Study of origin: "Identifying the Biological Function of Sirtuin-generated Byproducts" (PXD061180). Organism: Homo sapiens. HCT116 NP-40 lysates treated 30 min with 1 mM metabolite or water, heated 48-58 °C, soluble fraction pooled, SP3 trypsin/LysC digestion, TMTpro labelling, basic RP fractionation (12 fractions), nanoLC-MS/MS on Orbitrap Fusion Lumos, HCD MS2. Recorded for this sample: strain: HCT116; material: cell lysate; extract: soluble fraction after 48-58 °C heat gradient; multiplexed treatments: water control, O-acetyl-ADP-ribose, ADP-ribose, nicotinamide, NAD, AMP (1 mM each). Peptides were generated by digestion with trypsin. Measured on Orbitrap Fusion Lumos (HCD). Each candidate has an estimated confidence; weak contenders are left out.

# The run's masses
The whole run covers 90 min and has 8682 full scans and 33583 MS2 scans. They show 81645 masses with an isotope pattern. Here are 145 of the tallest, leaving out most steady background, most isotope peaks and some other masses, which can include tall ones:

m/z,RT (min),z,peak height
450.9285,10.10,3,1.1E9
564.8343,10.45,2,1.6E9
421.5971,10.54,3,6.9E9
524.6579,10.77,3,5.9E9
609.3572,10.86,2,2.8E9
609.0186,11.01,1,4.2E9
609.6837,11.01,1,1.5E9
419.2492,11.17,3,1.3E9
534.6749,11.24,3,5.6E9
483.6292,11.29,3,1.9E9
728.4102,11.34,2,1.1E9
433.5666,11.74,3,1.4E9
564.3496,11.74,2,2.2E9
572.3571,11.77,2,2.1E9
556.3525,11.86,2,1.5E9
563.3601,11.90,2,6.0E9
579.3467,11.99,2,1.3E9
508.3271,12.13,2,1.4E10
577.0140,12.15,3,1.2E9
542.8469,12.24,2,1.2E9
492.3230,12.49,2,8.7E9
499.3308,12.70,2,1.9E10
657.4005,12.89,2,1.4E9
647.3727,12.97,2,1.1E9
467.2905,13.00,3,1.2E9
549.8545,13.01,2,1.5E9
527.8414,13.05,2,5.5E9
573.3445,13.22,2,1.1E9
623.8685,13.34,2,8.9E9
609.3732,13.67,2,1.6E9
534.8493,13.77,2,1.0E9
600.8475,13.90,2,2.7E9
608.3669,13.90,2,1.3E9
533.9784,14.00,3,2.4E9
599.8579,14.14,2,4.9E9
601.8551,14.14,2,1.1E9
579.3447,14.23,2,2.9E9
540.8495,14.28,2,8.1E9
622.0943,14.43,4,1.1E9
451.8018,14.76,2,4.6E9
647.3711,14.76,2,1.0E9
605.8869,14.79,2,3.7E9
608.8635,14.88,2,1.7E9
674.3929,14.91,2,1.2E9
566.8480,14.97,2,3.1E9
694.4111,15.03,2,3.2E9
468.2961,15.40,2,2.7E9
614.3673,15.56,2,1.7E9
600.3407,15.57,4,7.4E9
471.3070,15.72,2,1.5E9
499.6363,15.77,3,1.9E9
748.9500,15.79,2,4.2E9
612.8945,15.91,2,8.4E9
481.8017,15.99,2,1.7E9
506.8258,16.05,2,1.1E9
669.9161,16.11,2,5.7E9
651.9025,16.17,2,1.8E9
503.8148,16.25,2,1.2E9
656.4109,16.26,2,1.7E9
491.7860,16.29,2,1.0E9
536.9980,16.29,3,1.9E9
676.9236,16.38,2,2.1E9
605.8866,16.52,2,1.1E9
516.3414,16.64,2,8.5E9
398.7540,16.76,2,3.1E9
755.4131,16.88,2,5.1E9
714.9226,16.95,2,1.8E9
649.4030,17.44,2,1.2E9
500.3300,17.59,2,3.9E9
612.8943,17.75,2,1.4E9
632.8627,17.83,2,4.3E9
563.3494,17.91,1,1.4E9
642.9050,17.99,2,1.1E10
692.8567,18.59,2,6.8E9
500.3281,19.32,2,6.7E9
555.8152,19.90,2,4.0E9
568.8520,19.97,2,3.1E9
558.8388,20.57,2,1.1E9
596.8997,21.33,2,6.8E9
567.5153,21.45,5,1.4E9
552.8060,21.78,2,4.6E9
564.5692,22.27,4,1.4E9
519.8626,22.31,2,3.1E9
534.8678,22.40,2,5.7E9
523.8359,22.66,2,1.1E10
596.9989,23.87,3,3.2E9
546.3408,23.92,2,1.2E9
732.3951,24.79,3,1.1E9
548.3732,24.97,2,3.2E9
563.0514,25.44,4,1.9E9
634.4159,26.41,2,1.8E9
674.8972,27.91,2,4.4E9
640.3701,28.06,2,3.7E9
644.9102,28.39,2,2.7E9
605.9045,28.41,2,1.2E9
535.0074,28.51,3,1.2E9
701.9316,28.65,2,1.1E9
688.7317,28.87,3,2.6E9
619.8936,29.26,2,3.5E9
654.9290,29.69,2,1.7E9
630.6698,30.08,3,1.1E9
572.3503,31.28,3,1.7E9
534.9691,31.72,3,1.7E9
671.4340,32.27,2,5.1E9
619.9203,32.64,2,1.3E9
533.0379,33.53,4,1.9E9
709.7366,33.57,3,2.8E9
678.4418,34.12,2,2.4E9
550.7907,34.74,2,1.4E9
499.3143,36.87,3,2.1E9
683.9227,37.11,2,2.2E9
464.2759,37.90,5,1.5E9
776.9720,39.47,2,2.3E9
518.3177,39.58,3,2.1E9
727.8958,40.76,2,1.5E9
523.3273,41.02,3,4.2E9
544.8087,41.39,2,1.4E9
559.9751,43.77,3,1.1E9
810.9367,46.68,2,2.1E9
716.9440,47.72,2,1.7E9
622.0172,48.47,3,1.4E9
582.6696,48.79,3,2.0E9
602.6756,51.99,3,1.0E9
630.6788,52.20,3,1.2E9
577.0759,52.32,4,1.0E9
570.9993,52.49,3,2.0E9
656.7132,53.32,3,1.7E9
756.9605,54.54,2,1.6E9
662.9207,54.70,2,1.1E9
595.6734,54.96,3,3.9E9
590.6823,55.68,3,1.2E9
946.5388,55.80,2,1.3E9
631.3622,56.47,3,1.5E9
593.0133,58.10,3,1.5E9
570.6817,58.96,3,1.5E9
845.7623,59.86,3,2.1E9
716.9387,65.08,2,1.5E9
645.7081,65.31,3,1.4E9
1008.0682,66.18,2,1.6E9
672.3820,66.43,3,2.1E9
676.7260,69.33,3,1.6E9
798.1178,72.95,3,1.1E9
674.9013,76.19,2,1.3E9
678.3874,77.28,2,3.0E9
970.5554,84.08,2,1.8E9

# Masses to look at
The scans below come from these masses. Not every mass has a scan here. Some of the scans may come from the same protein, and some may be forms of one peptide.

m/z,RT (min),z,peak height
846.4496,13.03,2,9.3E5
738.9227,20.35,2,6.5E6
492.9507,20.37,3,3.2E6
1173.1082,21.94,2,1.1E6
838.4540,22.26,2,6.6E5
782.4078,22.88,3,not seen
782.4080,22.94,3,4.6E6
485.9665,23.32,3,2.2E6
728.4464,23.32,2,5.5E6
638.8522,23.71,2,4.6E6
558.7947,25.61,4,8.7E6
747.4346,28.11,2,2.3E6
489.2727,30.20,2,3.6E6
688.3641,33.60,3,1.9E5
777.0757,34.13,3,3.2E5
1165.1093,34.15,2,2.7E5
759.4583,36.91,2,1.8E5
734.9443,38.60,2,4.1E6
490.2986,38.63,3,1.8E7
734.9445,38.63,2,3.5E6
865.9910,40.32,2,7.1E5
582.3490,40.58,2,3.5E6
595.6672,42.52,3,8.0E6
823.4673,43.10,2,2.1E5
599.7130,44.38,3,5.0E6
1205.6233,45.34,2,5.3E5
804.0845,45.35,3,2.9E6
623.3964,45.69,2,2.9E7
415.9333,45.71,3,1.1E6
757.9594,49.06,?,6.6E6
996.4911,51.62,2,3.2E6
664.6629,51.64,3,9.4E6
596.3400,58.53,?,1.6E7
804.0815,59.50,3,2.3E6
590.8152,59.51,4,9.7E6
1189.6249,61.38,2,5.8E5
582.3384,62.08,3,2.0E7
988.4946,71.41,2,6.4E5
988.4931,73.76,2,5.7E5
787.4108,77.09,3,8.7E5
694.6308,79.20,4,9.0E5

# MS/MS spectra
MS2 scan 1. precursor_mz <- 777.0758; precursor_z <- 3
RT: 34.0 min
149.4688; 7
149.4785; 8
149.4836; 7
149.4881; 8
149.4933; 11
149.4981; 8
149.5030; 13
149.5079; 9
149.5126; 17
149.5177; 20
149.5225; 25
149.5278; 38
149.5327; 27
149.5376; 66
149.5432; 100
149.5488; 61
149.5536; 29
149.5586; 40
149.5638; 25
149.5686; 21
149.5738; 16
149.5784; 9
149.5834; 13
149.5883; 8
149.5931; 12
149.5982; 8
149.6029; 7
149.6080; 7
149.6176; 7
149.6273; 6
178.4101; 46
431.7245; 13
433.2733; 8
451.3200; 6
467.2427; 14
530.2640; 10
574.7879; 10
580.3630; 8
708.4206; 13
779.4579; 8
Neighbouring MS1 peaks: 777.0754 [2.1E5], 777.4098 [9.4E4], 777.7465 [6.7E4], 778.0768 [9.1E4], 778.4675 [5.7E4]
Putative peptide: [+304.2071]-QPM[+15.9949]NAASGAAMSLAGAEK[+304.2071]
Certainty: 90%
Source protein: Amino acid transporter heavy chain SLC3A2 (SLC3A2, P08195)
Ion assignments: [(433.2733, "b_1"), (451.3200, "y_1"), (580.3630, "y_2"), (708.4206, "y_4"), (779.4579, "y_5")]

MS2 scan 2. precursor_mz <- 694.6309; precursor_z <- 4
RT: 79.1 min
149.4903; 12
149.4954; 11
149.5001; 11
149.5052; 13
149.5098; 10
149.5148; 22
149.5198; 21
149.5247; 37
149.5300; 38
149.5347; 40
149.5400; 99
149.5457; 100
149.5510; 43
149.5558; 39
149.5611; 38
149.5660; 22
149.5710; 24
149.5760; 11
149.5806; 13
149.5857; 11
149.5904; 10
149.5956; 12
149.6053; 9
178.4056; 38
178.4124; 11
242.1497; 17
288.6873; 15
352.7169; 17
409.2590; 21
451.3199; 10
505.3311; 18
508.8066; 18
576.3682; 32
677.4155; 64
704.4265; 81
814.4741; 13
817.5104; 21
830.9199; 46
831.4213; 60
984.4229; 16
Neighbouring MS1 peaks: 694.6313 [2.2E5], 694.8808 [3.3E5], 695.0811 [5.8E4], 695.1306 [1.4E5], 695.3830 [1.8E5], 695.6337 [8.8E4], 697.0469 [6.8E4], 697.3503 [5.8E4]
Putative peptide: none found

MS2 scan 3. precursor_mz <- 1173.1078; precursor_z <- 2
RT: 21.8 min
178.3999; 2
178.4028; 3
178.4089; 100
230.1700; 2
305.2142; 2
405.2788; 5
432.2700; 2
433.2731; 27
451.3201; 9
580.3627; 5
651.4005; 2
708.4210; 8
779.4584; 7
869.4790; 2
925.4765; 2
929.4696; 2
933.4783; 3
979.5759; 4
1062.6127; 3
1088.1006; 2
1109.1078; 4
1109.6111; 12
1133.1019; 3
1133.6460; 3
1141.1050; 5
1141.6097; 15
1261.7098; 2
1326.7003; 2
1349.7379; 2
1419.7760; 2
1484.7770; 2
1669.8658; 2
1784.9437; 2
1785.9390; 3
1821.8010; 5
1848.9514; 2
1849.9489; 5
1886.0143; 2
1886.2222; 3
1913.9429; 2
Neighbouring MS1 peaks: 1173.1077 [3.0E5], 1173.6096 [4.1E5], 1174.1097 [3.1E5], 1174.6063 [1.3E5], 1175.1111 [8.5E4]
Compared with scan 1, the neutral mass is about 16.00 Da heavier. The peaks in common include scan 1's b_1, y_1, y_2, y_4 and y_5.
Putative peptide: [+304.2071]-QPM[+15.9949]NAASGAAM[+15.9949]SLAGAEK[+304.2071]
Certainty: 90%
Source protein: Amino acid transporter heavy chain SLC3A2 (SLC3A2, P08195)
Ion assignments: [(305.2142, "cleaved tag"), (405.2788, "a_1"), (433.2731, "b_1"), (451.3201, "y_1"), (580.3627, "y_2"), (651.4005, "y_3"), (708.4210, "y_4"), (779.4584, "y_5"), (869.4790, "b_6-CH4SO"), (933.4783, "b_6"), (979.5759, "y_7"), (1062.6127, "y_8-CH4SO"), (1133.6460, "y_9-CH4SO"), (1141.1050, "precursor-CH4SO²⁺"), (1261.7098, "y_11-CH4SO"), (1419.7760, "y_13-CH4SO"), (1848.9514, "y_17-CH4SO")]

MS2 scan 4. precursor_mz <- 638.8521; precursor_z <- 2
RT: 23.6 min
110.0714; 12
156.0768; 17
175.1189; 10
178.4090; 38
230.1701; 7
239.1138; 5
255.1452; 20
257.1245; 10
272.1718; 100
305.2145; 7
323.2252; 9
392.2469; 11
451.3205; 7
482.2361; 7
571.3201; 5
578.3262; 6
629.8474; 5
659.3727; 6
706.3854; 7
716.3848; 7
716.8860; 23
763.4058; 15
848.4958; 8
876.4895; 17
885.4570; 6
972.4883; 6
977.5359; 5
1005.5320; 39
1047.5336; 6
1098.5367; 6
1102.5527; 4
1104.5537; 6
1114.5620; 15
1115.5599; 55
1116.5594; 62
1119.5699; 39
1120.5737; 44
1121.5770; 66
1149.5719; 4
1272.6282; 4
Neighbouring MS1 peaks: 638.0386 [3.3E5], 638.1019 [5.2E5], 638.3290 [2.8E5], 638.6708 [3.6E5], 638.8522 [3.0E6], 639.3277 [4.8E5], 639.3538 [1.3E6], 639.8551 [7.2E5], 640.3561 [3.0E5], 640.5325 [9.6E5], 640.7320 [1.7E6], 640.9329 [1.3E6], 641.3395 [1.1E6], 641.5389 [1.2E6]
Putative peptide: [+304.2071]-SWQGLEPR
Certainty: 99%
Source protein: 2-(3-amino-3-carboxypropyl)histidine synthase subunit 2 (DPH2, Q9BQC3)
Ion assignments: [(175.1189, "y_1"), (255.1452, "y_2-NH3"), (272.1718, "y_2"), (305.2145, "cleaved tag"), (392.2469, "b_1"), (571.3201, "y_5"), (578.3262, "b_2"), (629.8474, "precursor-H2O²⁺"), (706.3854, "b_3"), (763.4058, "b_4"), (848.4958, "a_5"), (876.4895, "b_5"), (885.4570, "y_7"), (977.5359, "a_6"), (1005.5320, "b_6")]

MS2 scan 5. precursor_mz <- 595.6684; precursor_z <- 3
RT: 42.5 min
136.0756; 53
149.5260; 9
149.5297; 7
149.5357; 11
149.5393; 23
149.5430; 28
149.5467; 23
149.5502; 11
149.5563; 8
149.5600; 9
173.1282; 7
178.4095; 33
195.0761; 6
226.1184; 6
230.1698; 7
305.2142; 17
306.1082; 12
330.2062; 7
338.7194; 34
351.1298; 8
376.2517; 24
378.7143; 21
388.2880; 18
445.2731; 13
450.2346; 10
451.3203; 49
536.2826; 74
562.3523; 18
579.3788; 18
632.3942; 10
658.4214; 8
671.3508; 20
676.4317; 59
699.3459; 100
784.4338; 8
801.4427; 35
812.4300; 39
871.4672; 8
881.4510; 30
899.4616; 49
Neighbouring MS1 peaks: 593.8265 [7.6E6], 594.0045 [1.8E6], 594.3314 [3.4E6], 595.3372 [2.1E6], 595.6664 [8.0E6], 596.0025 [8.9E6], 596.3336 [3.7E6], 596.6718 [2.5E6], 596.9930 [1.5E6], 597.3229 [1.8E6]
Putative peptide: [+304.2071]-AC[+57.0215]YLSIN[-17.0265]PQK[+304.2071]
Certainty: 75%
Competing matches: another sequence or form, 25%
Source protein: Alpha-centractin (ACTR1A, P61163) (or a close relative), if the peptide is right
Ion assignments: [(136.0756, "Imm-Y"), (195.0761, "int N[-17.0265]P"), (226.1184, "int PQ"), (305.2142, "cleaved tag"), (330.2062, "y_3-NH3²⁺"), (338.7194, "y_3²⁺"), (376.2517, "b_1"), (378.7143, "y_4-NH3²⁺"), (451.3203, "y_1"), (536.2826, "b_2"), (562.3523, "y_2-NH3"), (579.3788, "y_2"), (658.4214, "y_3-H2O"), (671.3508, "a_3"), (676.4317, "y_3"), (699.3459, "b_3"), (784.4338, "a_4"), (812.4300, "b_4"), (871.4672, "a_5"), (881.4510, "b_5-H2O"), (899.4616, "b_5")]

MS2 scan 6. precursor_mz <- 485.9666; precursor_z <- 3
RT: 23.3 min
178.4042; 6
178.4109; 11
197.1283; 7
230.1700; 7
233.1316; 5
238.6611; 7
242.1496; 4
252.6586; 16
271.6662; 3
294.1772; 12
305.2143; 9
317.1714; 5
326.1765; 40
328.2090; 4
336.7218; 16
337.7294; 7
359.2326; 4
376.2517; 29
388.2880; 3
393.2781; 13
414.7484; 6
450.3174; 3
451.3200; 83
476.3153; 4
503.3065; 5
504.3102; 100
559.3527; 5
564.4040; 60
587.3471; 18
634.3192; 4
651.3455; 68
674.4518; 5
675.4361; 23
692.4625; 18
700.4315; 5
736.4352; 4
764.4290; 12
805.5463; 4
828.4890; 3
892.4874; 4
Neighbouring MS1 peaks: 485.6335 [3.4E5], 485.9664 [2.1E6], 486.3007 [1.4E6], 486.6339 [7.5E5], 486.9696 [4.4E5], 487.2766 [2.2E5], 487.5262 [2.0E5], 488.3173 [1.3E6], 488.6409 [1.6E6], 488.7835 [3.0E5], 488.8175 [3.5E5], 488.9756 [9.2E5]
Putative peptide: [+304.2071]-AQM[+15.9949]IQIK[+304.2071]
Certainty: 99%
Source protein: Antiviral innate immune response effector IFIT1 (IFIT1, P09914) (or a close relative)
Ion assignments: [(242.1496, "int IQ"), (305.2143, "cleaved tag"), (376.2517, "b_1"), (451.3200, "y_1"), (476.3153, "a_2"), (504.3102, "b_2"), (564.4040, "y_2"), (587.3471, "b_3-CH4SO"), (634.3192, "b_3-NH3"), (651.3455, "b_3"), (674.4518, "y_3-H2O"), (675.4361, "y_3-NH3"), (692.4625, "y_3"), (700.4315, "b_4-CH4SO"), (736.4352, "a_4"), (764.4290, "b_4"), (805.5463, "y_4"), (828.4890, "b_5-CH4SO"), (892.4874, "b_5")]

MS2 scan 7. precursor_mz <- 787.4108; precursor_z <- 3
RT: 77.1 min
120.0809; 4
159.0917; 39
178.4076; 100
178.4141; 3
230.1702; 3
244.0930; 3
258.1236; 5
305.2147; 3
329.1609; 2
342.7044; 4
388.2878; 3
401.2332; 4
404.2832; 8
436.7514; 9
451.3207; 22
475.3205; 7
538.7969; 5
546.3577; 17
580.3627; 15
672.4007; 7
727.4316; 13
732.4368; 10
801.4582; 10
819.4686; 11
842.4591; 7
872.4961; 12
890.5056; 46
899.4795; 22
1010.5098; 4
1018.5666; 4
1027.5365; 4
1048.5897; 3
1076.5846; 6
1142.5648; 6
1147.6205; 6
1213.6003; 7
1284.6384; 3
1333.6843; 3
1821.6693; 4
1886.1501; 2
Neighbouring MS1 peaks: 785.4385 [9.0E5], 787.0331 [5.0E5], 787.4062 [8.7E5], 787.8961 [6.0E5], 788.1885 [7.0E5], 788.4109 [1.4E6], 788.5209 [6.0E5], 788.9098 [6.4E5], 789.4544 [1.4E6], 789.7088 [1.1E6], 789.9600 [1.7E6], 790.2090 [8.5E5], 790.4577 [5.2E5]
Putative peptide: [+304.2071]-VAAWSAWAADQGDFEK[+304.2071]
Certainty: 99%
Source protein: Epidermal growth factor receptor kinase substrate 8 (EPS8, Q12929)
Ion assignments: [(120.0809, "Imm-F"), (159.0917, "Imm-W"), (244.0930, "int DQ"), (258.1236, "int AW"), (305.2147, "cleaved tag"), (329.1609, "int AAW"), (404.2832, "b_1"), (451.3207, "y_1"), (475.3205, "b_2"), (546.3577, "b_3"), (580.3627, "y_2"), (727.4316, "y_3"), (732.4368, "b_4"), (801.4582, "b_5-H2O"), (819.4686, "b_5"), (842.4591, "y_4"), (872.4961, "b_6-H2O"), (890.5056, "b_6"), (899.4795, "y_5"), (1010.5098, "y_6-NH3"), (1027.5365, "y_6"), (1048.5897, "a_7"), (1076.5846, "b_7"), (1142.5648, "y_7"), (1147.6205, "b_8"), (1213.6003, "y_8"), (1284.6384, "y_9"), (1333.6843, "b_10")]

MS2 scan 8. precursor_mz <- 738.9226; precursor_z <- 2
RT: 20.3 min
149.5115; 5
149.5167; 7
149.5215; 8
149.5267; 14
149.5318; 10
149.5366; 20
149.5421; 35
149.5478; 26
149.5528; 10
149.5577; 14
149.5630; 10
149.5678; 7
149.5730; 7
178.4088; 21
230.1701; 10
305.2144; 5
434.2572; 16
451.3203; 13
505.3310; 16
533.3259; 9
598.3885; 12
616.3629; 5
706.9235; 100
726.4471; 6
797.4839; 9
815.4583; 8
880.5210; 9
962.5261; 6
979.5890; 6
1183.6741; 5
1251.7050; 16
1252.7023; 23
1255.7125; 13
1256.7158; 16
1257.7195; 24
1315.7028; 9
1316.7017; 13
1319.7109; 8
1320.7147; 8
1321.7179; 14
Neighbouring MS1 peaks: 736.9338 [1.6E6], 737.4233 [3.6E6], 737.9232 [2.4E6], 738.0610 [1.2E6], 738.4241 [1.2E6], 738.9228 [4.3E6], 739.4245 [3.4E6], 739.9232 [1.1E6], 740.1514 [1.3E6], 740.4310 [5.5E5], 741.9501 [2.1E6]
Putative peptide: [+304.2071]-EVM[+15.9949]AQFK[+304.2071]
Certainty: 90%
Source protein: NACHT, LRR and PYD domains-containing protein 2 (NLRP2, Q9NX02)
Ion assignments: [(305.2144, "cleaved tag"), (434.2572, "b_1"), (451.3203, "y_1"), (505.3310, "a_2"), (533.3259, "b_2"), (598.3885, "y_2"), (616.3629, "b_3-CH4SO"), (706.9235, "precursor-CH4SO²⁺"), (726.4471, "y_3"), (797.4839, "y_4"), (815.4583, "b_5-CH4SO"), (880.5210, "y_5-CH4SO"), (962.5261, "b_6-CH4SO"), (979.5890, "y_6-CH4SO")]

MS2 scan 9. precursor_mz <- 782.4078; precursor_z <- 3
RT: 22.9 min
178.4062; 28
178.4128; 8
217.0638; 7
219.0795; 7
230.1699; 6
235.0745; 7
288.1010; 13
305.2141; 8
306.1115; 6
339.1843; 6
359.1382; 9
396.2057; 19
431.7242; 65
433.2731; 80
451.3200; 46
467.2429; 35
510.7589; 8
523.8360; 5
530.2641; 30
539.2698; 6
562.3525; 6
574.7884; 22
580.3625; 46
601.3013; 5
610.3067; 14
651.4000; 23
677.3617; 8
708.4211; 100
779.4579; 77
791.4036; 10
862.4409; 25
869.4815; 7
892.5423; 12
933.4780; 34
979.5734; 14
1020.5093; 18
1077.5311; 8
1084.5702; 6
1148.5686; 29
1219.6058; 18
The same neutral mass as scan 3, at another charge. The peaks in common include that scan's b_1, b_6, y_1, y_2, y_3, y_4, y_5 and y_7.
Putative peptide: [+304.2071]-QPM[+15.9949]NAASGAAM[+15.9949]SLAGAEK[+304.2071]
Certainty: 99%
Source protein: Amino acid transporter heavy chain SLC3A2 (SLC3A2, P08195)
Ion assignments: [(217.0638, "int M[+15.9949]S-H2O"), (219.0795, "int AM[+15.9949]"), (235.0745, "int M[+15.9949]S"), (288.1010, "int AM[+15.9949]S-H2O"), (305.2141, "cleaved tag"), (306.1115, "int AM[+15.9949]S"), (359.1382, "int PM[+15.9949]N"), (433.2731, "b_1"), (451.3200, "y_1"), (562.3525, "y_2-H2O"), (580.3625, "y_2"), (651.4000, "y_3"), (677.3617, "b_3"), (708.4211, "y_4"), (779.4579, "y_5"), (791.4036, "b_4"), (862.4409, "b_5"), (869.4815, "b_6-CH4SO"), (892.5423, "y_6"), (933.4780, "b_6"), (979.5734, "y_7"), (1020.5093, "b_7"), (1077.5311, "b_8"), (1084.5702, "b_9-CH4SO"), (1148.5686, "b_9"), (1219.6058, "b_10")]

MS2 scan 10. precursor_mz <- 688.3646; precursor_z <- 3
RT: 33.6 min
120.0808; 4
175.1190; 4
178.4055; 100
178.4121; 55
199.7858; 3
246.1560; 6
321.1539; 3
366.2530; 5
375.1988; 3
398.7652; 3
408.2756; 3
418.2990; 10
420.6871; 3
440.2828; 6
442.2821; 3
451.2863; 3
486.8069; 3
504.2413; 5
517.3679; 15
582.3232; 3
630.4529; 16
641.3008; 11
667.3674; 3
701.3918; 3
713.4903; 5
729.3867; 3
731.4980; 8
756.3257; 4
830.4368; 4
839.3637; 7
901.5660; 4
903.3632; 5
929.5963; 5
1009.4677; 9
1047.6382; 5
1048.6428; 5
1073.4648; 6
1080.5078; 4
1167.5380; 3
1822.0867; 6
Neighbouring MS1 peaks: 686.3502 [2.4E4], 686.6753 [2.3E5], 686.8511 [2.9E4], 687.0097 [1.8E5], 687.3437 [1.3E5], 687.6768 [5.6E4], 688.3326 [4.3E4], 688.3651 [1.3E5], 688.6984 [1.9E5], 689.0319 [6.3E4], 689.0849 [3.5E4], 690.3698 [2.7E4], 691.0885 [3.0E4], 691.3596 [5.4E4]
Putative peptide: [+304.2071]-IVLTTSAGIM[+15.9949]DHEEAR
Certainty: 99%
Source protein: Small ribosomal subunit protein uS8 (RPS15A, P62244)
Ion assignments: [(175.1190, "y_1"), (246.1560, "y_2"), (321.1539, "y_5²⁺"), (375.1988, "y_3"), (418.2990, "b_1"), (504.2413, "y_4"), (517.3679, "b_2"), (630.4529, "b_3"), (641.3008, "y_5"), (713.4903, "b_4-H2O"), (731.4980, "b_4"), (756.3257, "y_6"), (839.3637, "y_7-CH4SO"), (901.5660, "b_6-H2O"), (903.3632, "y_7"), (1009.4677, "y_9-CH4SO"), (1047.6382, "b_8"), (1048.6428, "b_8 iso1"), (1073.4648, "y_9"), (1080.5078, "y_10-CH4SO"), (1167.5380, "y_11-CH4SO")]

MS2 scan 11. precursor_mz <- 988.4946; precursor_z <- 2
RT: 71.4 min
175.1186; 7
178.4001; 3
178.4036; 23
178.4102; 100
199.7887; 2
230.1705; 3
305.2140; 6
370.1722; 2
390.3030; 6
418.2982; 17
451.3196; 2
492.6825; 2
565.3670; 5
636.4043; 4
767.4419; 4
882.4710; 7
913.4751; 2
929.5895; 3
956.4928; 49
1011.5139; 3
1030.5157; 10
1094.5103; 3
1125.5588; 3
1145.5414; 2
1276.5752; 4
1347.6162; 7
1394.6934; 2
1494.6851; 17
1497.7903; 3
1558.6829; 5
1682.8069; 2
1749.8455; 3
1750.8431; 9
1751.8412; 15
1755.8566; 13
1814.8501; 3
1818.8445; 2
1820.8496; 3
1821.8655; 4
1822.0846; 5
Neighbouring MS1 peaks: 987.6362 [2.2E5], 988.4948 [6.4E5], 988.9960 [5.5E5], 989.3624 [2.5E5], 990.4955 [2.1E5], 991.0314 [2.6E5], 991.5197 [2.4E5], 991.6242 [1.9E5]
Putative peptide: [+304.2071]-IFAMDENLSSIM[+15.9949]ER
Certainty: 99%
Source protein: Ubiquitin carboxyl-terminal hydrolase 15 (USP15, Q9Y4E8)
Ion assignments: [(175.1186, "y_1"), (305.2140, "cleaved tag"), (390.3030, "a_1"), (418.2982, "b_1"), (565.3670, "b_2"), (636.4043, "b_3"), (767.4419, "b_4"), (882.4710, "b_5"), (956.4928, "precursor-CH4SO²⁺"), (1011.5139, "b_6"), (1030.5157, "y_9-CH4SO"), (1094.5103, "y_9"), (1125.5588, "b_7"), (1145.5414, "y_10-CH4SO"), (1276.5752, "y_11-CH4SO"), (1347.6162, "y_12-CH4SO"), (1394.6934, "b_10-H2O"), (1494.6851, "y_13-CH4SO"), (1558.6829, "y_13")]

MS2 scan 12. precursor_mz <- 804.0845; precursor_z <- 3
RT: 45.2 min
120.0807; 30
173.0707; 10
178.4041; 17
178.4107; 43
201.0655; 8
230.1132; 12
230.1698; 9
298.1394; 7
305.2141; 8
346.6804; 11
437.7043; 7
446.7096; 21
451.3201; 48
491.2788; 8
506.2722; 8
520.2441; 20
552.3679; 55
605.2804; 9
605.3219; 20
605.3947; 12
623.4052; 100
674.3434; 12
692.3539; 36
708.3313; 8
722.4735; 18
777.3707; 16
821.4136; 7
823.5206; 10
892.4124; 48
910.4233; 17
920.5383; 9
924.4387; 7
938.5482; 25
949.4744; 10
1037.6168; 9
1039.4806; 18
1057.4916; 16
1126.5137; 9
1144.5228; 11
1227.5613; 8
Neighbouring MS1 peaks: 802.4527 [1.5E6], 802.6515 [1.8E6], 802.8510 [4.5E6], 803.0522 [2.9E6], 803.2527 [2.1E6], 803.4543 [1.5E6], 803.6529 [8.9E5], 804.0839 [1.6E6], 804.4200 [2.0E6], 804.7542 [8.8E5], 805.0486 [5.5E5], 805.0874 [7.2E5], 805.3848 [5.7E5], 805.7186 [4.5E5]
Putative peptide: [+304.2071]-GENSW[+31.9898]FSTQVDTVATK[+304.2071]
Certainty: 90%
Source protein: Amino acid transporter heavy chain SLC3A2 (SLC3A2, P08195)
Ion assignments: [(120.0807, "Imm-F"), (230.1132, "int TQ"), (305.2141, "cleaved tag"), (451.3201, "y_1"), (491.2788, "b_2"), (552.3679, "y_2"), (605.3219, "b_3"), (605.3947, "y_3-H2O"), (623.4052, "y_3"), (674.3434, "b_4-H2O"), (692.3539, "b_4"), (722.4735, "y_4"), (823.5206, "y_5"), (892.4124, "b_5-H2O"), (910.4233, "b_5"), (920.5383, "y_6-H2O"), (938.5482, "y_6"), (1037.6168, "y_7"), (1039.4806, "b_6-H2O"), (1057.4916, "b_6"), (1126.5137, "b_7-H2O"), (1144.5228, "b_7"), (1227.5613, "b_8-H2O")]

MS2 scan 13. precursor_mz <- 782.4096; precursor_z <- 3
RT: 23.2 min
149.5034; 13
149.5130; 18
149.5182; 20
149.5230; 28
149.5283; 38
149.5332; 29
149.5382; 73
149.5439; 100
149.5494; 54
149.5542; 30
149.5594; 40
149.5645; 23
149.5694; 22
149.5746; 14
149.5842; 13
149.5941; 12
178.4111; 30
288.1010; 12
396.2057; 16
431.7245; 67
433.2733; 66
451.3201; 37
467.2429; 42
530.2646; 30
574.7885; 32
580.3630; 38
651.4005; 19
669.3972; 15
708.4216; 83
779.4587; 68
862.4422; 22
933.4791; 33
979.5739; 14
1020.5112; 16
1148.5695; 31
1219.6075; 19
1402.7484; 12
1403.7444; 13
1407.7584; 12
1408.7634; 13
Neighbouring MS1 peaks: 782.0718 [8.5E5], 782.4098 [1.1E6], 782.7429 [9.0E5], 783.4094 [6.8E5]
Same precursor as scan 9 and at about the same time. The peaks in common include that scan's b_9, b_10, y_1, y_2, y_3, y_4, y_5 and y_7.
Putative peptide: [+304.2071]-QPM[+15.9949]NAASGAAM[+15.9949]SLAGAEK[+304.2071]
Certainty: 99%
Source protein: Amino acid transporter heavy chain SLC3A2 (SLC3A2, P08195)
Ion assignments: [(433.2733, "b_1"), (451.3201, "y_1"), (580.3630, "y_2"), (651.4005, "y_3"), (708.4216, "y_4"), (779.4587, "y_5"), (862.4422, "b_5"), (933.4791, "b_6"), (979.5739, "y_7"), (1020.5112, "b_7"), (1148.5695, "b_9"), (1219.6075, "b_10")]

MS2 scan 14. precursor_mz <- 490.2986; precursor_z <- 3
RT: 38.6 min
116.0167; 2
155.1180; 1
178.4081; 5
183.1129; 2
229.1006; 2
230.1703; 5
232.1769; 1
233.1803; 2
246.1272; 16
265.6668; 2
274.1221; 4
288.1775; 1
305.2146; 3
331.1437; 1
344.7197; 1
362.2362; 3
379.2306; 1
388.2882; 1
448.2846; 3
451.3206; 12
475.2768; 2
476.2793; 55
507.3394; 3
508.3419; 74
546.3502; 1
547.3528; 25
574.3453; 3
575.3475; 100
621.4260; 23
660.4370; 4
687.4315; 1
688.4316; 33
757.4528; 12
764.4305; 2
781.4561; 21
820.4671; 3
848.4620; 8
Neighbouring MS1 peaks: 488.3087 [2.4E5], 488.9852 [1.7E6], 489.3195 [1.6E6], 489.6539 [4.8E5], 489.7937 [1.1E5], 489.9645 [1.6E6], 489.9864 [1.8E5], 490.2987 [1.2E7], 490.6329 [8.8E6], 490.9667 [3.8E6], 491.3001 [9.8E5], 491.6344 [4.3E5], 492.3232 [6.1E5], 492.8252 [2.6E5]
Putative peptide: [+304.2071]-GNVIC[+57.0215]LGK[+304.2071]
Certainty: 99%
Source protein: NACHT, LRR and PYD domains-containing protein 2 (NLRP2, Q9NX02)
Ion assignments: [(246.1272, "int IC[+57.0215]-CO"), (274.1221, "int IC[+57.0215]"), (305.2146, "cleaved tag"), (331.1437, "int C[+57.0215]LG"), (362.2362, "b_1"), (448.2846, "a_2"), (451.3206, "y_1"), (476.2793, "b_2"), (508.3419, "y_2"), (547.3528, "a_3"), (575.3475, "b_3"), (621.4260, "y_3"), (660.4370, "a_4"), (688.4316, "b_4"), (764.4305, "y_4-NH3"), (781.4561, "y_4"), (820.4671, "a_5"), (848.4620, "b_5")]

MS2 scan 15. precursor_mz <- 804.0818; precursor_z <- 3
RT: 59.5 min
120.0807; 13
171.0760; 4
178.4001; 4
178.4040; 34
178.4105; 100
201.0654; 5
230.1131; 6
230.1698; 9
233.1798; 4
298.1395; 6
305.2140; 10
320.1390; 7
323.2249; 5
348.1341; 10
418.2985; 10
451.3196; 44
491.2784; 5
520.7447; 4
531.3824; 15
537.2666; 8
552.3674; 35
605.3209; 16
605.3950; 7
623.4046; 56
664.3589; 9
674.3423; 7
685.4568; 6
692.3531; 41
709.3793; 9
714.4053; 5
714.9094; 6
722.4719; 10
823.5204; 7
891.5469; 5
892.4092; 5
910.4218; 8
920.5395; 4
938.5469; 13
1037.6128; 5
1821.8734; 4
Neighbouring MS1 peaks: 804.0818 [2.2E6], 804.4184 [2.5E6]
Same precursor as scan 12, but 14 min later. Recurring here: scan 12's b_5, y_1, y_2, y_3, y_4, y_5, y_6 and y_7.
Putative peptide: [+304.2071]-GENSW[+31.9898]FSTQVDTVATK[+304.2071]
Certainty: 90%
Source protein: Amino acid transporter heavy chain SLC3A2 (SLC3A2, P08195)
Ion assignments: [(120.0807, "Imm-F"), (230.1131, "int TQ"), (305.2140, "cleaved tag"), (451.3196, "y_1"), (491.2784, "b_2"), (552.3674, "y_2"), (605.3209, "b_3"), (605.3950, "y_3-H2O"), (623.4046, "y_3"), (664.3589, "a_4"), (674.3423, "b_4-H2O"), (692.3531, "b_4"), (722.4719, "y_4"), (823.5204, "y_5"), (892.4092, "b_5-H2O"), (910.4218, "b_5"), (920.5395, "y_6-H2O"), (938.5469, "y_6"), (1037.6128, "y_7")]

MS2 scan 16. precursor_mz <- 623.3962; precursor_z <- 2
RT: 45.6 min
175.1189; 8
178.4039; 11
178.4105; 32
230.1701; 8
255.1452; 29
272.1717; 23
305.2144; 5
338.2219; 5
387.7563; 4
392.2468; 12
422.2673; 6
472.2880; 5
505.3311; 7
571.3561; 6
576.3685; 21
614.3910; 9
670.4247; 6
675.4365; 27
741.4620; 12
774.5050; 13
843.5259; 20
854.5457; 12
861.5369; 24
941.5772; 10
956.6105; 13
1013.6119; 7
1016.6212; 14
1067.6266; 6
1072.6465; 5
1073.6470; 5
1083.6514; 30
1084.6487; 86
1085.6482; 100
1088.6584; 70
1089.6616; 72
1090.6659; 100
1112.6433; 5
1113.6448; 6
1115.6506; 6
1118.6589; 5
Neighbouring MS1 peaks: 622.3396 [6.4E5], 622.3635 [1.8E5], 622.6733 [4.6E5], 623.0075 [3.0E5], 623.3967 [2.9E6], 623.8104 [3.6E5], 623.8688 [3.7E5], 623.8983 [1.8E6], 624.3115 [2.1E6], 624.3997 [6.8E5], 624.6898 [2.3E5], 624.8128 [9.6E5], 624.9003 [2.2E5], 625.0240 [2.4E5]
Putative peptide: [+304.2071]-SIAVVSIPR
Certainty: 99%
Source protein: Amino acid transporter heavy chain SLC3A2 (SLC3A2, P08195)
Ion assignments: [(175.1189, "y_1"), (255.1452, "y_2-NH3"), (272.1717, "y_2"), (305.2144, "cleaved tag"), (392.2468, "b_1"), (472.2880, "y_4"), (505.3311, "b_2"), (571.3561, "y_5"), (576.3685, "b_3"), (614.3910, "precursor-H2O²⁺"), (670.4247, "y_6"), (675.4365, "b_4"), (741.4620, "y_7"), (774.5050, "b_5"), (843.5259, "b_6-H2O"), (854.5457, "y_8"), (861.5369, "b_6"), (956.6105, "b_7-H2O")]

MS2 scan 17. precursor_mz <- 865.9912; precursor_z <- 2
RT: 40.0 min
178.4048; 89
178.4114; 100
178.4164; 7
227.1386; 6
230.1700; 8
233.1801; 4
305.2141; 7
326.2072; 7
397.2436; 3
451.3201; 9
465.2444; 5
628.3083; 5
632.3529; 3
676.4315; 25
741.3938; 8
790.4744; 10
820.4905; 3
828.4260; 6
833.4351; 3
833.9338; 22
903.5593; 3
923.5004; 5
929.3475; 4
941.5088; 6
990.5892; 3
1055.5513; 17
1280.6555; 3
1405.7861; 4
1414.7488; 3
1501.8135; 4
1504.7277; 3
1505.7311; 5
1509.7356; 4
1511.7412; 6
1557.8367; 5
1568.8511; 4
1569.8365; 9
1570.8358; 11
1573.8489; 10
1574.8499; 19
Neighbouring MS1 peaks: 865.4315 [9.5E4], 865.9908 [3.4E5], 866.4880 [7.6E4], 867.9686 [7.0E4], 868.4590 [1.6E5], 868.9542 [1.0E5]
Putative peptide: [+304.2071]-C[+57.0215]YLSINPQK[+304.2071]
Certainty: 99%
Source protein: Alpha-centractin (ACTR1A, P61163) (or a close relative)
Ion assignments: [(305.2141, "cleaved tag"), (451.3201, "y_1"), (465.2444, "b_1"), (628.3083, "b_2"), (676.4315, "y_3"), (741.3938, "b_3"), (790.4744, "y_4"), (828.4260, "b_4"), (903.5593, "y_5"), (923.5004, "b_5-H2O"), (941.5088, "b_5"), (990.5892, "y_6"), (1055.5513, "b_6"), (1280.6555, "b_8")]

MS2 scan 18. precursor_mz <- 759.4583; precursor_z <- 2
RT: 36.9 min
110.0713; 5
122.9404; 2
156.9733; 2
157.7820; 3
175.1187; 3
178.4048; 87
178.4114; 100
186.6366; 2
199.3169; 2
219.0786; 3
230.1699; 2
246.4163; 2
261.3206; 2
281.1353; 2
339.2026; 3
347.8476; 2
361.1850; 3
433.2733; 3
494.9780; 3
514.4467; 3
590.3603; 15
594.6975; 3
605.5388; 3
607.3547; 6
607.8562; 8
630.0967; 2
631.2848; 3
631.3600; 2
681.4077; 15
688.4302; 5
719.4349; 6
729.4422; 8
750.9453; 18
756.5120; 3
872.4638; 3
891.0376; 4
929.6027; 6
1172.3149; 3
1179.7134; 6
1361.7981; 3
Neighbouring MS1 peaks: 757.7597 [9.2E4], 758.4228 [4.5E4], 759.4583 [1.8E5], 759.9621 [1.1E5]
Putative peptide: no confident match

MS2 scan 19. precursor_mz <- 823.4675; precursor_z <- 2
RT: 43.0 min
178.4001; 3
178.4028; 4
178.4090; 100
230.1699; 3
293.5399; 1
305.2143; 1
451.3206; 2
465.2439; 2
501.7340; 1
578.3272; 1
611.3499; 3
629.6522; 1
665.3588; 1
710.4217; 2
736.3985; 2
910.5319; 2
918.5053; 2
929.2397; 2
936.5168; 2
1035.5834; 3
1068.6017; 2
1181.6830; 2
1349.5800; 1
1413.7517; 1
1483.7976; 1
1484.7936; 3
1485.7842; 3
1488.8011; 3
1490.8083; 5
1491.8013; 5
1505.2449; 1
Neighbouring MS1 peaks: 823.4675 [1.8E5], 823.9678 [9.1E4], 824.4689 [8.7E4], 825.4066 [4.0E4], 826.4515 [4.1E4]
Putative peptide: [+304.2071]-C[+57.0215]LSASLVC[+57.0215]K[+304.2071]
Certainty: 99%
Source protein: F-box/LRR-repeat protein 17 (FBXL17, Q9UF56)
Ion assignments: [(305.2143, "cleaved tag"), (451.3206, "y_1"), (465.2439, "b_1"), (578.3272, "b_2"), (611.3499, "y_2"), (665.3588, "b_3"), (710.4217, "y_3"), (736.3985, "b_4"), (910.5319, "y_5"), (918.5053, "b_6-H2O"), (936.5168, "b_6"), (1035.5834, "b_7"), (1068.6017, "y_7"), (1181.6830, "y_8")]

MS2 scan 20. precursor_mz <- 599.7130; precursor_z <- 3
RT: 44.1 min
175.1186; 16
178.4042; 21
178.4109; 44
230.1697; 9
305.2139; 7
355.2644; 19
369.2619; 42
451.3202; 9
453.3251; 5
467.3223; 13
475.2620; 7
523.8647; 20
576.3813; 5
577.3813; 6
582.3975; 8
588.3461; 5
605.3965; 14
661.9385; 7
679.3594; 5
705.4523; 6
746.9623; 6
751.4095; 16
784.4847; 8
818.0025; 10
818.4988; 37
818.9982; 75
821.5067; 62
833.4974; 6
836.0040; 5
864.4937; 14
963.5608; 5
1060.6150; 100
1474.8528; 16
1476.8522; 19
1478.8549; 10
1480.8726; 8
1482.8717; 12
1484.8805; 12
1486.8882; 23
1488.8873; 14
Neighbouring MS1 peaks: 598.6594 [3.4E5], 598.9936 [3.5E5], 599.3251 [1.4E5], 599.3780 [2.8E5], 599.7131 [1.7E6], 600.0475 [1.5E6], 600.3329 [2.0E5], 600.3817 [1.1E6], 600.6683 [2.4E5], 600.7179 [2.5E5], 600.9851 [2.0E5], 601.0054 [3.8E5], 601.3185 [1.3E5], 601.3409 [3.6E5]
Putative peptide: [+304.2071]-K[+304.2071]PVIYLSAAAR
Certainty: 99%
Source protein: Pyridoxal-dependent decarboxylase domain-containing protein 1 (PDXDC1, Q6P996) (or a close relative)
Ion assignments: [(175.1186, "y_1"), (305.2139, "cleaved tag"), (369.2619, "b_1²⁺"), (467.3223, "b_3²⁺"), (475.2620, "y_5"), (523.8647, "b_4²⁺"), (588.3461, "y_6"), (605.3965, "b_5²⁺"), (661.9385, "b_6²⁺"), (705.4523, "b_7²⁺"), (751.4095, "y_7"), (864.4937, "y_8"), (963.5608, "y_9"), (1060.6150, "y_10")]

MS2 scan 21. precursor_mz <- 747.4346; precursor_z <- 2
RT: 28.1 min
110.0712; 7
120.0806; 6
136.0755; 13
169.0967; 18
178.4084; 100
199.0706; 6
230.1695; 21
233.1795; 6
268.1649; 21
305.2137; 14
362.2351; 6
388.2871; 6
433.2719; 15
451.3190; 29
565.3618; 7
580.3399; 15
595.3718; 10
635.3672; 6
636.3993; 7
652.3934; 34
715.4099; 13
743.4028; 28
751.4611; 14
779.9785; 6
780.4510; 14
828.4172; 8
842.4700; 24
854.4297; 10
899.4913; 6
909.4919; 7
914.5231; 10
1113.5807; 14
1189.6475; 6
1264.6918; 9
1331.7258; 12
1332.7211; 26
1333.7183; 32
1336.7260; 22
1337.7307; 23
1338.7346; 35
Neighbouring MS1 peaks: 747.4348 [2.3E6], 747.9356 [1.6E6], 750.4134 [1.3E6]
Putative peptide: [+304.2071]-GAFYVGGSK[+304.2071]
Certainty: 99%
Source protein: 2-(3-amino-3-carboxypropyl)histidine synthase subunit 2 (DPH2, Q9BQC3)
Ion assignments: [(120.0806, "Imm-F"), (136.0755, "Imm-Y"), (305.2137, "cleaved tag"), (362.2351, "b_1"), (433.2719, "b_2"), (451.3190, "y_1"), (580.3399, "b_3"), (595.3718, "y_3"), (635.3672, "y_4-NH3"), (652.3934, "y_4"), (715.4099, "a_4"), (743.4028, "b_4"), (751.4611, "y_5"), (842.4700, "b_5"), (899.4913, "b_6"), (914.5231, "y_6")]

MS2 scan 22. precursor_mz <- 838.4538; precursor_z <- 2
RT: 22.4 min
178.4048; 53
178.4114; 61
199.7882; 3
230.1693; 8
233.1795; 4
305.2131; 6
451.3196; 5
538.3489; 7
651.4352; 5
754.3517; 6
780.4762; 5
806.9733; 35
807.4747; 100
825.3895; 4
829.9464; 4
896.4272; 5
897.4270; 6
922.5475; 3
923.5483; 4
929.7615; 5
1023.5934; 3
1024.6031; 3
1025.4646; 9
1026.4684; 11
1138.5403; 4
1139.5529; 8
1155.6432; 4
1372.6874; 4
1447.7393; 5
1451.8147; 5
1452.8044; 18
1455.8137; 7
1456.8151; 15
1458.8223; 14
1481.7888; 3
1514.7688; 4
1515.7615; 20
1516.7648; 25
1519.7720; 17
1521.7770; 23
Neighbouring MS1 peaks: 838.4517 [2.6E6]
Putative peptide: [+304.2071]-GC[+57.0215]MTAAEISK[+304.2071]
Certainty: 90%
Source protein: ADP-ribosylation factor-like protein 5B (ARL5B, Q96KC2)
Ion assignments: [(305.2131, "cleaved tag"), (451.3196, "y_1"), (538.3489, "y_2"), (651.4352, "y_3"), (754.3517, "b_4"), (780.4762, "y_4"), (825.3895, "b_5"), (829.9464, "precursor-NH3²⁺"), (896.4272, "b_6"), (922.5475, "y_6"), (1023.5934, "y_7"), (1024.6031, "y_7 iso1"), (1025.4646, "b_7"), (1026.4684, "b_7 iso1"), (1138.5403, "b_8")]

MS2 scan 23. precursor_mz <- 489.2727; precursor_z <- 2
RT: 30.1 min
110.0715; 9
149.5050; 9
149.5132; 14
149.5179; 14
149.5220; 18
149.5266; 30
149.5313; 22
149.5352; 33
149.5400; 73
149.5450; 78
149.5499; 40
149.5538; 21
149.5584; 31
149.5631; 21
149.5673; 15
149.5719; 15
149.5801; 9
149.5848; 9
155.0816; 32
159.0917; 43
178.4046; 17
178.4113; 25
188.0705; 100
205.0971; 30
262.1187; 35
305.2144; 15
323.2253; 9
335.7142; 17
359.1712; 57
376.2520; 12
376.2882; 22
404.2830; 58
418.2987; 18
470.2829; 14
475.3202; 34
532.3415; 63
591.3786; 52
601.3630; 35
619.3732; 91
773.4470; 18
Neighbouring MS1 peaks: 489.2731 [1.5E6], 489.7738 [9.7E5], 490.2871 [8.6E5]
Putative peptide: [+304.2071]-VAGSPGW
Certainty: 99%
Source protein: Amino acid transporter heavy chain SLC3A2 (SLC3A2, P08195)
Ion assignments: [(159.0917, "Imm-W"), (205.0971, "y_1"), (262.1187, "y_2"), (305.2144, "cleaved tag"), (359.1712, "y_3"), (376.2882, "a_1"), (404.2830, "b_1"), (475.3202, "b_2"), (532.3415, "b_3"), (591.3786, "a_4"), (601.3630, "b_4-H2O"), (619.3732, "b_4"), (773.4470, "b_6")]

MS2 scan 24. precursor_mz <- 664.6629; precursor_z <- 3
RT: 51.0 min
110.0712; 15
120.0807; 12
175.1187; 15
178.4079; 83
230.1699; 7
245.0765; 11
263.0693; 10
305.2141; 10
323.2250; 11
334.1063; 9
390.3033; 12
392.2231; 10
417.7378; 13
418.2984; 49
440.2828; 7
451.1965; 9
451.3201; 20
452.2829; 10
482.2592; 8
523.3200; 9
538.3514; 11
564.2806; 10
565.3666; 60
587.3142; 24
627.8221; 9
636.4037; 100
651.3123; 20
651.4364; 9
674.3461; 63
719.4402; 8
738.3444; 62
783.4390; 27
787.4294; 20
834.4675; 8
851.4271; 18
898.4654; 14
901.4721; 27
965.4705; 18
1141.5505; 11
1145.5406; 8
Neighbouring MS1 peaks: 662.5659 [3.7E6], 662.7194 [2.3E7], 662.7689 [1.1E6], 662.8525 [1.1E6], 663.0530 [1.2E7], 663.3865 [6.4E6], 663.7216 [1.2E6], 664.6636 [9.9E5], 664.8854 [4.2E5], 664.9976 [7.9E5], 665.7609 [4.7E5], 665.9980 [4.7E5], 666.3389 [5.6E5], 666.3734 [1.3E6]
Against scan 11, the neutral mass is about 15.99 Da heavier. Shared peaks include scan 11's b_1, b_2, b_3 and y_1. Shifted by that mass: scan 11's b_4 to 783.4390, b_5 to 898.4654, b_7 to 1141.5505.
Putative peptide: [+304.2071]-IFAM[+15.9949]DENLSSIM[+15.9949]ER
Certainty: 99%
Source protein: Ubiquitin carboxyl-terminal hydrolase 15 (USP15, Q9Y4E8)
Ion assignments: [(120.0807, "Imm-F"), (175.1187, "y_1"), (245.0765, "int DE"), (263.0693, "int M[+15.9949]D"), (305.2141, "cleaved tag"), (334.1063, "int AM[+15.9949]D"), (390.3033, "a_1"), (418.2984, "b_1"), (451.1965, "y_3"), (564.2806, "y_4"), (565.3666, "b_2"), (587.3142, "y_5-CH4SO"), (636.4037, "b_3"), (651.3123, "y_5"), (674.3461, "y_6-CH4SO"), (719.4402, "b_4-CH4SO"), (738.3444, "y_6"), (783.4390, "b_4"), (787.4294, "y_7-CH4SO"), (834.4675, "b_5-CH4SO"), (851.4271, "y_7"), (898.4654, "b_5"), (901.4721, "y_8-CH4SO"), (965.4705, "y_8"), (1141.5505, "b_7"), (1145.5406, "y_10-CH4SO")]

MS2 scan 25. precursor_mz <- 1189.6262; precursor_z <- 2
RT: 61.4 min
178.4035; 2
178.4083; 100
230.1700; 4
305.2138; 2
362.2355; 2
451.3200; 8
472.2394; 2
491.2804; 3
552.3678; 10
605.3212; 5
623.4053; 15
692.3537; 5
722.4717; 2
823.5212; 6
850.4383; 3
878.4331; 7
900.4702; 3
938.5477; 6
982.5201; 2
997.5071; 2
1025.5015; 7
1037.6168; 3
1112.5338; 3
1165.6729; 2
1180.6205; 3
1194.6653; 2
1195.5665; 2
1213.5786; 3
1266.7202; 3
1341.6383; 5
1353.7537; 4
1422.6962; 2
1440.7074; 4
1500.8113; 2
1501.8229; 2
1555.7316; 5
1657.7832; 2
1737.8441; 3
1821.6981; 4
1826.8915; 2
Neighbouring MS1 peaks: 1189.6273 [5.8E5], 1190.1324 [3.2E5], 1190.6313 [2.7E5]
Relative to scan 15, the neutral mass is about 31.99 Da lighter. The peaks in common include that scan's b_4, y_1, y_2, y_3, y_4, y_5, y_6 and y_7. Shifted by that mass: scan 15's b_5 to 878.4331.
Putative peptide: [+304.2071]-GENSWFSTQVDTVATK[+304.2071]
Certainty: 99%
Source protein: Amino acid transporter heavy chain SLC3A2 (SLC3A2, P08195)
Ion assignments: [(305.2138, "cleaved tag"), (362.2355, "b_1"), (451.3200, "y_1"), (491.2804, "b_2"), (552.3678, "y_2"), (605.3212, "b_3"), (623.4053, "y_3"), (692.3537, "b_4"), (722.4717, "y_4"), (823.5212, "y_5"), (850.4383, "a_5"), (878.4331, "b_5"), (938.5477, "y_6"), (997.5071, "a_6"), (1025.5015, "b_6"), (1037.6168, "y_7"), (1112.5338, "b_7"), (1165.6729, "y_8"), (1180.6205, "precursor-H2O²⁺"), (1195.5665, "b_8-H2O"), (1213.5786, "b_8"), (1266.7202, "y_9"), (1341.6383, "b_9"), (1353.7537, "y_10"), (1422.6962, "b_10-H2O"), (1440.7074, "b_10"), (1500.8113, "y_11"), (1501.8229, "y_11 iso1"), (1555.7316, "b_11"), (1737.8441, "b_13-H2O"), (1826.8915, "b_14")]

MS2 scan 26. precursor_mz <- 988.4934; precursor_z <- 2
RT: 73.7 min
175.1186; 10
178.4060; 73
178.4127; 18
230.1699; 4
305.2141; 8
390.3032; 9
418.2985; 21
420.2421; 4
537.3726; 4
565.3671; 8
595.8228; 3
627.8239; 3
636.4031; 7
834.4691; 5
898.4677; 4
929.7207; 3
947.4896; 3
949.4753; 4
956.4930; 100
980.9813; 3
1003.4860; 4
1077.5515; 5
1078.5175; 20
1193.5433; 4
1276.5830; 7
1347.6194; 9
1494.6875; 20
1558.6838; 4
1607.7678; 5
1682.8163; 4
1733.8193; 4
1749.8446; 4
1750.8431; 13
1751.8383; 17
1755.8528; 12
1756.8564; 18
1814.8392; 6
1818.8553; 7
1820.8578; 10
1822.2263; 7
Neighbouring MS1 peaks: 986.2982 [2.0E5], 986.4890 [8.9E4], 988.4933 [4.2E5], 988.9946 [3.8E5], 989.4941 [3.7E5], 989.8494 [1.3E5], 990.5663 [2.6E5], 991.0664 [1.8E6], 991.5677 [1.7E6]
Same precursor as scan 11, but 2 min later. A modification may sit on another residue here, which would move the fragments between the two sites. The peaks in common include scan 11's b_1, b_2, b_3, y_1 and y_13.
Putative peptide: [+304.2071]-IFAM[+15.9949]DENLSSIMER
Certainty: 99%
Source protein: Ubiquitin carboxyl-terminal hydrolase 15 (USP15, Q9Y4E8)
Ion assignments: [(175.1186, "y_1"), (305.2141, "cleaved tag"), (390.3032, "a_1"), (418.2985, "b_1"), (537.3726, "a_2"), (565.3671, "b_2"), (636.4031, "b_3"), (834.4691, "b_5-CH4SO"), (898.4677, "b_5"), (949.4753, "y_8"), (956.4930, "precursor-CH4SO²⁺"), (1077.5515, "b_7-CH4SO"), (1078.5175, "y_9"), (1193.5433, "y_10"), (1276.5830, "y_11-CH4SO"), (1347.6194, "y_12-CH4SO"), (1494.6875, "y_13-CH4SO"), (1558.6838, "y_13")]

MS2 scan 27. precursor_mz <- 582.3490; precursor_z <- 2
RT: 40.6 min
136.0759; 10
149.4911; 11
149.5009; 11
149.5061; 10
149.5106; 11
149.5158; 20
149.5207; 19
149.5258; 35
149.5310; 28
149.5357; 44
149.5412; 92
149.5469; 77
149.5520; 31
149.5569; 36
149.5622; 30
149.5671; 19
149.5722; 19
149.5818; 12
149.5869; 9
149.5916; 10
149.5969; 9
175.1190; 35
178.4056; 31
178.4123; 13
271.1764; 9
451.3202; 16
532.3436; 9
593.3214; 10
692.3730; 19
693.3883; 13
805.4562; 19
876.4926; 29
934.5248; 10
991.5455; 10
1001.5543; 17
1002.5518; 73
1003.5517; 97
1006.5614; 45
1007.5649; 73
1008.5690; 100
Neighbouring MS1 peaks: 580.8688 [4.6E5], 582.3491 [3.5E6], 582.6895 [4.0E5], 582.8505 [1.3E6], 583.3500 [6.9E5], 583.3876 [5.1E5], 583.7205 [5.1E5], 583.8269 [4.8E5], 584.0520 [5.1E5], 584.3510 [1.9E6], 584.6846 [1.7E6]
Putative peptide: [+304.2071]-NLC[+57.0215]LALR
Certainty: 90%
Source protein: NACHT, LRR and PYD domains-containing protein 2 (NLRP2, Q9NX02)
Ion assignments: [(175.1190, "y_1"), (271.1764, "y_2-NH3"), (532.3436, "b_2"), (692.3730, "b_3"), (805.4562, "b_4"), (876.4926, "b_5")]

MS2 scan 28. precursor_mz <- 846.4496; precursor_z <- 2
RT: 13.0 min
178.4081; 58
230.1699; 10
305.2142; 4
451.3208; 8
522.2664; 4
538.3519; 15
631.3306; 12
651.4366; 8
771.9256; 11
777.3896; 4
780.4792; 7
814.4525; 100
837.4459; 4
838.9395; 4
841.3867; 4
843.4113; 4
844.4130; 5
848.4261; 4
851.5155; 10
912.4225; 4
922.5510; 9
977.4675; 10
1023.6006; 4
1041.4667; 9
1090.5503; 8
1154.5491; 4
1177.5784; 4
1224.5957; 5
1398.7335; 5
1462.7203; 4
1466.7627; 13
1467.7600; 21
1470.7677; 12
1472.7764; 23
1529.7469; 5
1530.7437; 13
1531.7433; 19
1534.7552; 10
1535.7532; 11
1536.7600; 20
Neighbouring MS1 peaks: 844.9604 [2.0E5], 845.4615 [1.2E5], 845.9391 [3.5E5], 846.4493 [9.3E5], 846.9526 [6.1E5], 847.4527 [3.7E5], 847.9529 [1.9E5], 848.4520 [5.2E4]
Against scan 22, this peptide measures about 15.99 Da heavier. Recurring here: scan 22's y_1, y_2, y_3, y_4, y_6 and y_7. Moved by the same mass: that scan's b_5 to 841.3867, b_6 to 912.4225, b_7 to 1041.4667, b_8 to 1154.5491.
Putative peptide: [+304.2071]-GC[+57.0215]M[+15.9949]TAAEISK[+304.2071]
Certainty: 99%
Source protein: ADP-ribosylation factor-like protein 5B (ARL5B, Q96KC2)
Ion assignments: [(305.2142, "cleaved tag"), (451.3208, "y_1"), (522.2664, "b_2"), (538.3519, "y_2"), (651.4366, "y_3"), (777.3896, "b_5-CH4SO"), (780.4792, "y_4"), (814.4525, "precursor-CH4SO²⁺"), (837.4459, "precursor-H2O²⁺"), (841.3867, "b_5"), (848.4261, "b_6-CH4SO"), (851.5155, "y_5"), (912.4225, "b_6"), (922.5510, "y_6"), (977.4675, "b_7-CH4SO"), (1023.6006, "y_7"), (1041.4667, "b_7"), (1090.5503, "b_8-CH4SO"), (1154.5491, "b_8"), (1177.5784, "b_9-CH4SO")]

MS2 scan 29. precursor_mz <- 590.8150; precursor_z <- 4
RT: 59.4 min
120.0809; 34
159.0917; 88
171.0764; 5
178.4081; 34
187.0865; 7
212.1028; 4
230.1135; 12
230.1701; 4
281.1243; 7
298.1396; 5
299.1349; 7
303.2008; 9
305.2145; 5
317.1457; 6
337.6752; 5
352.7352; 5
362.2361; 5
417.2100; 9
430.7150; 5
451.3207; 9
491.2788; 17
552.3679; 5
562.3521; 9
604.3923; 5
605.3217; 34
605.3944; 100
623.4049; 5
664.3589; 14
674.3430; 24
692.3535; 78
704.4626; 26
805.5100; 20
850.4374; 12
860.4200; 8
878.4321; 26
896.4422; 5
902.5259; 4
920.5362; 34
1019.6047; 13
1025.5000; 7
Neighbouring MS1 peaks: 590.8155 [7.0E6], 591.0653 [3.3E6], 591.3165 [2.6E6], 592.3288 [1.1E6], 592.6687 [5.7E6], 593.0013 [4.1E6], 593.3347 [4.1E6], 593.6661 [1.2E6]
Putative peptide: not identified

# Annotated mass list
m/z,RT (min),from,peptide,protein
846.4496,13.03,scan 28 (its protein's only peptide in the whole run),[+304.2071]-GC[+57.0215]M[+15.9949]TAAEISK[+304.2071],ARL5B (rests on one peptide)
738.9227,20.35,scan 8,[+304.2071]-EVM[+15.9949]AQFK[+304.2071],NLRP2
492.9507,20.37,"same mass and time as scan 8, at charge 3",[+304.2071]-EVM[+15.9949]AQFK[+304.2071],NLRP2
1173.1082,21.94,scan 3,[+304.2071]-QPM[+15.9949]NAASGAAM[+15.9949]SLAGAEK[+304.2071],SLC3A2
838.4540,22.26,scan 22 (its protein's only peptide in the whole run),[+304.2071]-GC[+57.0215]MTAAEISK[+304.2071],ARL5B (rests on one peptide)
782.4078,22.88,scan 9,[+304.2071]-QPM[+15.9949]NAASGAAM[+15.9949]SLAGAEK[+304.2071],SLC3A2
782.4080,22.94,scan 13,[+304.2071]-QPM[+15.9949]NAASGAAM[+15.9949]SLAGAEK[+304.2071],SLC3A2
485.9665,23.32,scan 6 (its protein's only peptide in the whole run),[+304.2071]-AQM[+15.9949]IQIK[+304.2071],IFIT1 (or a close relative) (rests on one peptide)
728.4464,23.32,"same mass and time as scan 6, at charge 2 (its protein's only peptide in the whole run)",[+304.2071]-AQM[+15.9949]IQIK[+304.2071],IFIT1 (or a close relative) (rests on one peptide)
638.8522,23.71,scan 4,[+304.2071]-SWQGLEPR,DPH2
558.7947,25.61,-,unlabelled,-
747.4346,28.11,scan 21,[+304.2071]-GAFYVGGSK[+304.2071],DPH2
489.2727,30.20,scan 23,[+304.2071]-VAGSPGW,SLC3A2
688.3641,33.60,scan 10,[+304.2071]-IVLTTSAGIM[+15.9949]DHEEAR,RPS15A
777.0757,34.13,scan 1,[+304.2071]-QPM[+15.9949]NAASGAAMSLAGAEK[+304.2071],SLC3A2
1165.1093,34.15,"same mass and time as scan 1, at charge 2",[+304.2071]-QPM[+15.9949]NAASGAAMSLAGAEK[+304.2071],SLC3A2
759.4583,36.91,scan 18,unlabelled,-
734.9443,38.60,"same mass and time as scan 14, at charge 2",[+304.2071]-GNVIC[+57.0215]LGK[+304.2071],NLRP2
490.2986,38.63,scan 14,[+304.2071]-GNVIC[+57.0215]LGK[+304.2071],NLRP2
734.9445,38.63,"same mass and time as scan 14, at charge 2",[+304.2071]-GNVIC[+57.0215]LGK[+304.2071],NLRP2
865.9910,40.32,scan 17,[+304.2071]-C[+57.0215]YLSINPQK[+304.2071],ACTR1A (or a close relative)
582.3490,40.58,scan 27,[+304.2071]-NLC[+57.0215]LALR,NLRP2
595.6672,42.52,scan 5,[+304.2071]-AC[+57.0215]YLSIN[-17.0265]PQK[+304.2071] (uncertain),"ACTR1A (or a close relative), if the peptide is right"
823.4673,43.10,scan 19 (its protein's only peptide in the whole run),[+304.2071]-C[+57.0215]LSASLVC[+57.0215]K[+304.2071],FBXL17 (rests on one peptide)
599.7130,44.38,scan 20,[+304.2071]-K[+304.2071]PVIYLSAAAR,PDXDC1 (or a close relative)
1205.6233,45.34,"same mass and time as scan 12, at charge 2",[+304.2071]-GENSW[+31.9898]FSTQVDTVATK[+304.2071],SLC3A2
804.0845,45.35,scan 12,[+304.2071]-GENSW[+31.9898]FSTQVDTVATK[+304.2071],SLC3A2
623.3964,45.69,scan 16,[+304.2071]-SIAVVSIPR,SLC3A2
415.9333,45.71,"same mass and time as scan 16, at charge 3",[+304.2071]-SIAVVSIPR,SLC3A2
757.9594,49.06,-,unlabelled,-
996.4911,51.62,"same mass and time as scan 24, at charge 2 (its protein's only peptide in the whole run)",[+304.2071]-IFAM[+15.9949]DENLSSIM[+15.9949]ER,USP15 (rests on one peptide)
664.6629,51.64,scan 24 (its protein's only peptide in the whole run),[+304.2071]-IFAM[+15.9949]DENLSSIM[+15.9949]ER,USP15 (rests on one peptide)
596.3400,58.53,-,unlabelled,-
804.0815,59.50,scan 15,[+304.2071]-GENSW[+31.9898]FSTQVDTVATK[+304.2071],SLC3A2
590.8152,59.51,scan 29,unlabelled,-
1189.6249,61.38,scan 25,[+304.2071]-GENSWFSTQVDTVATK[+304.2071],SLC3A2
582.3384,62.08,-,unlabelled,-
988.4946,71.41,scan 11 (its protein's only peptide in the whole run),[+304.2071]-IFAMDENLSSIM[+15.9949]ER,USP15 (rests on one peptide)
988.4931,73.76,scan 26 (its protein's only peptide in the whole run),[+304.2071]-IFAM[+15.9949]DENLSSIMER,USP15 (rests on one peptide)
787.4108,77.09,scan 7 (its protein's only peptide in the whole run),[+304.2071]-VAAWSAWAADQGDFEK[+304.2071],EPS8 (rests on one peptide)
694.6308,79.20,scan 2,unlabelled,-

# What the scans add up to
- Scans 1, 3, 9, 12, 13, 15, 16, 23 and 25: 4 peptides of Amino acid transporter heavy chain SLC3A2 (SLC3A2, P08195). These scans cover residues 9-17, 123-140, 172-178 and 314-329 of its 630 residues.
- Scans 4 and 21: 2 peptides of 2-(3-amino-3-carboxypropyl)histidine synthase subunit 2 (DPH2, Q9BQC3). These scans cover residues 215-223 and 456-463 of its 489 residues.
- Scans 8, 14 and 27: 3 peptides of NACHT, LRR and PYD domains-containing protein 2 (NLRP2, Q9NX02). These scans cover residues 139-146, 620-626 and 746-752 of its 1062 residues.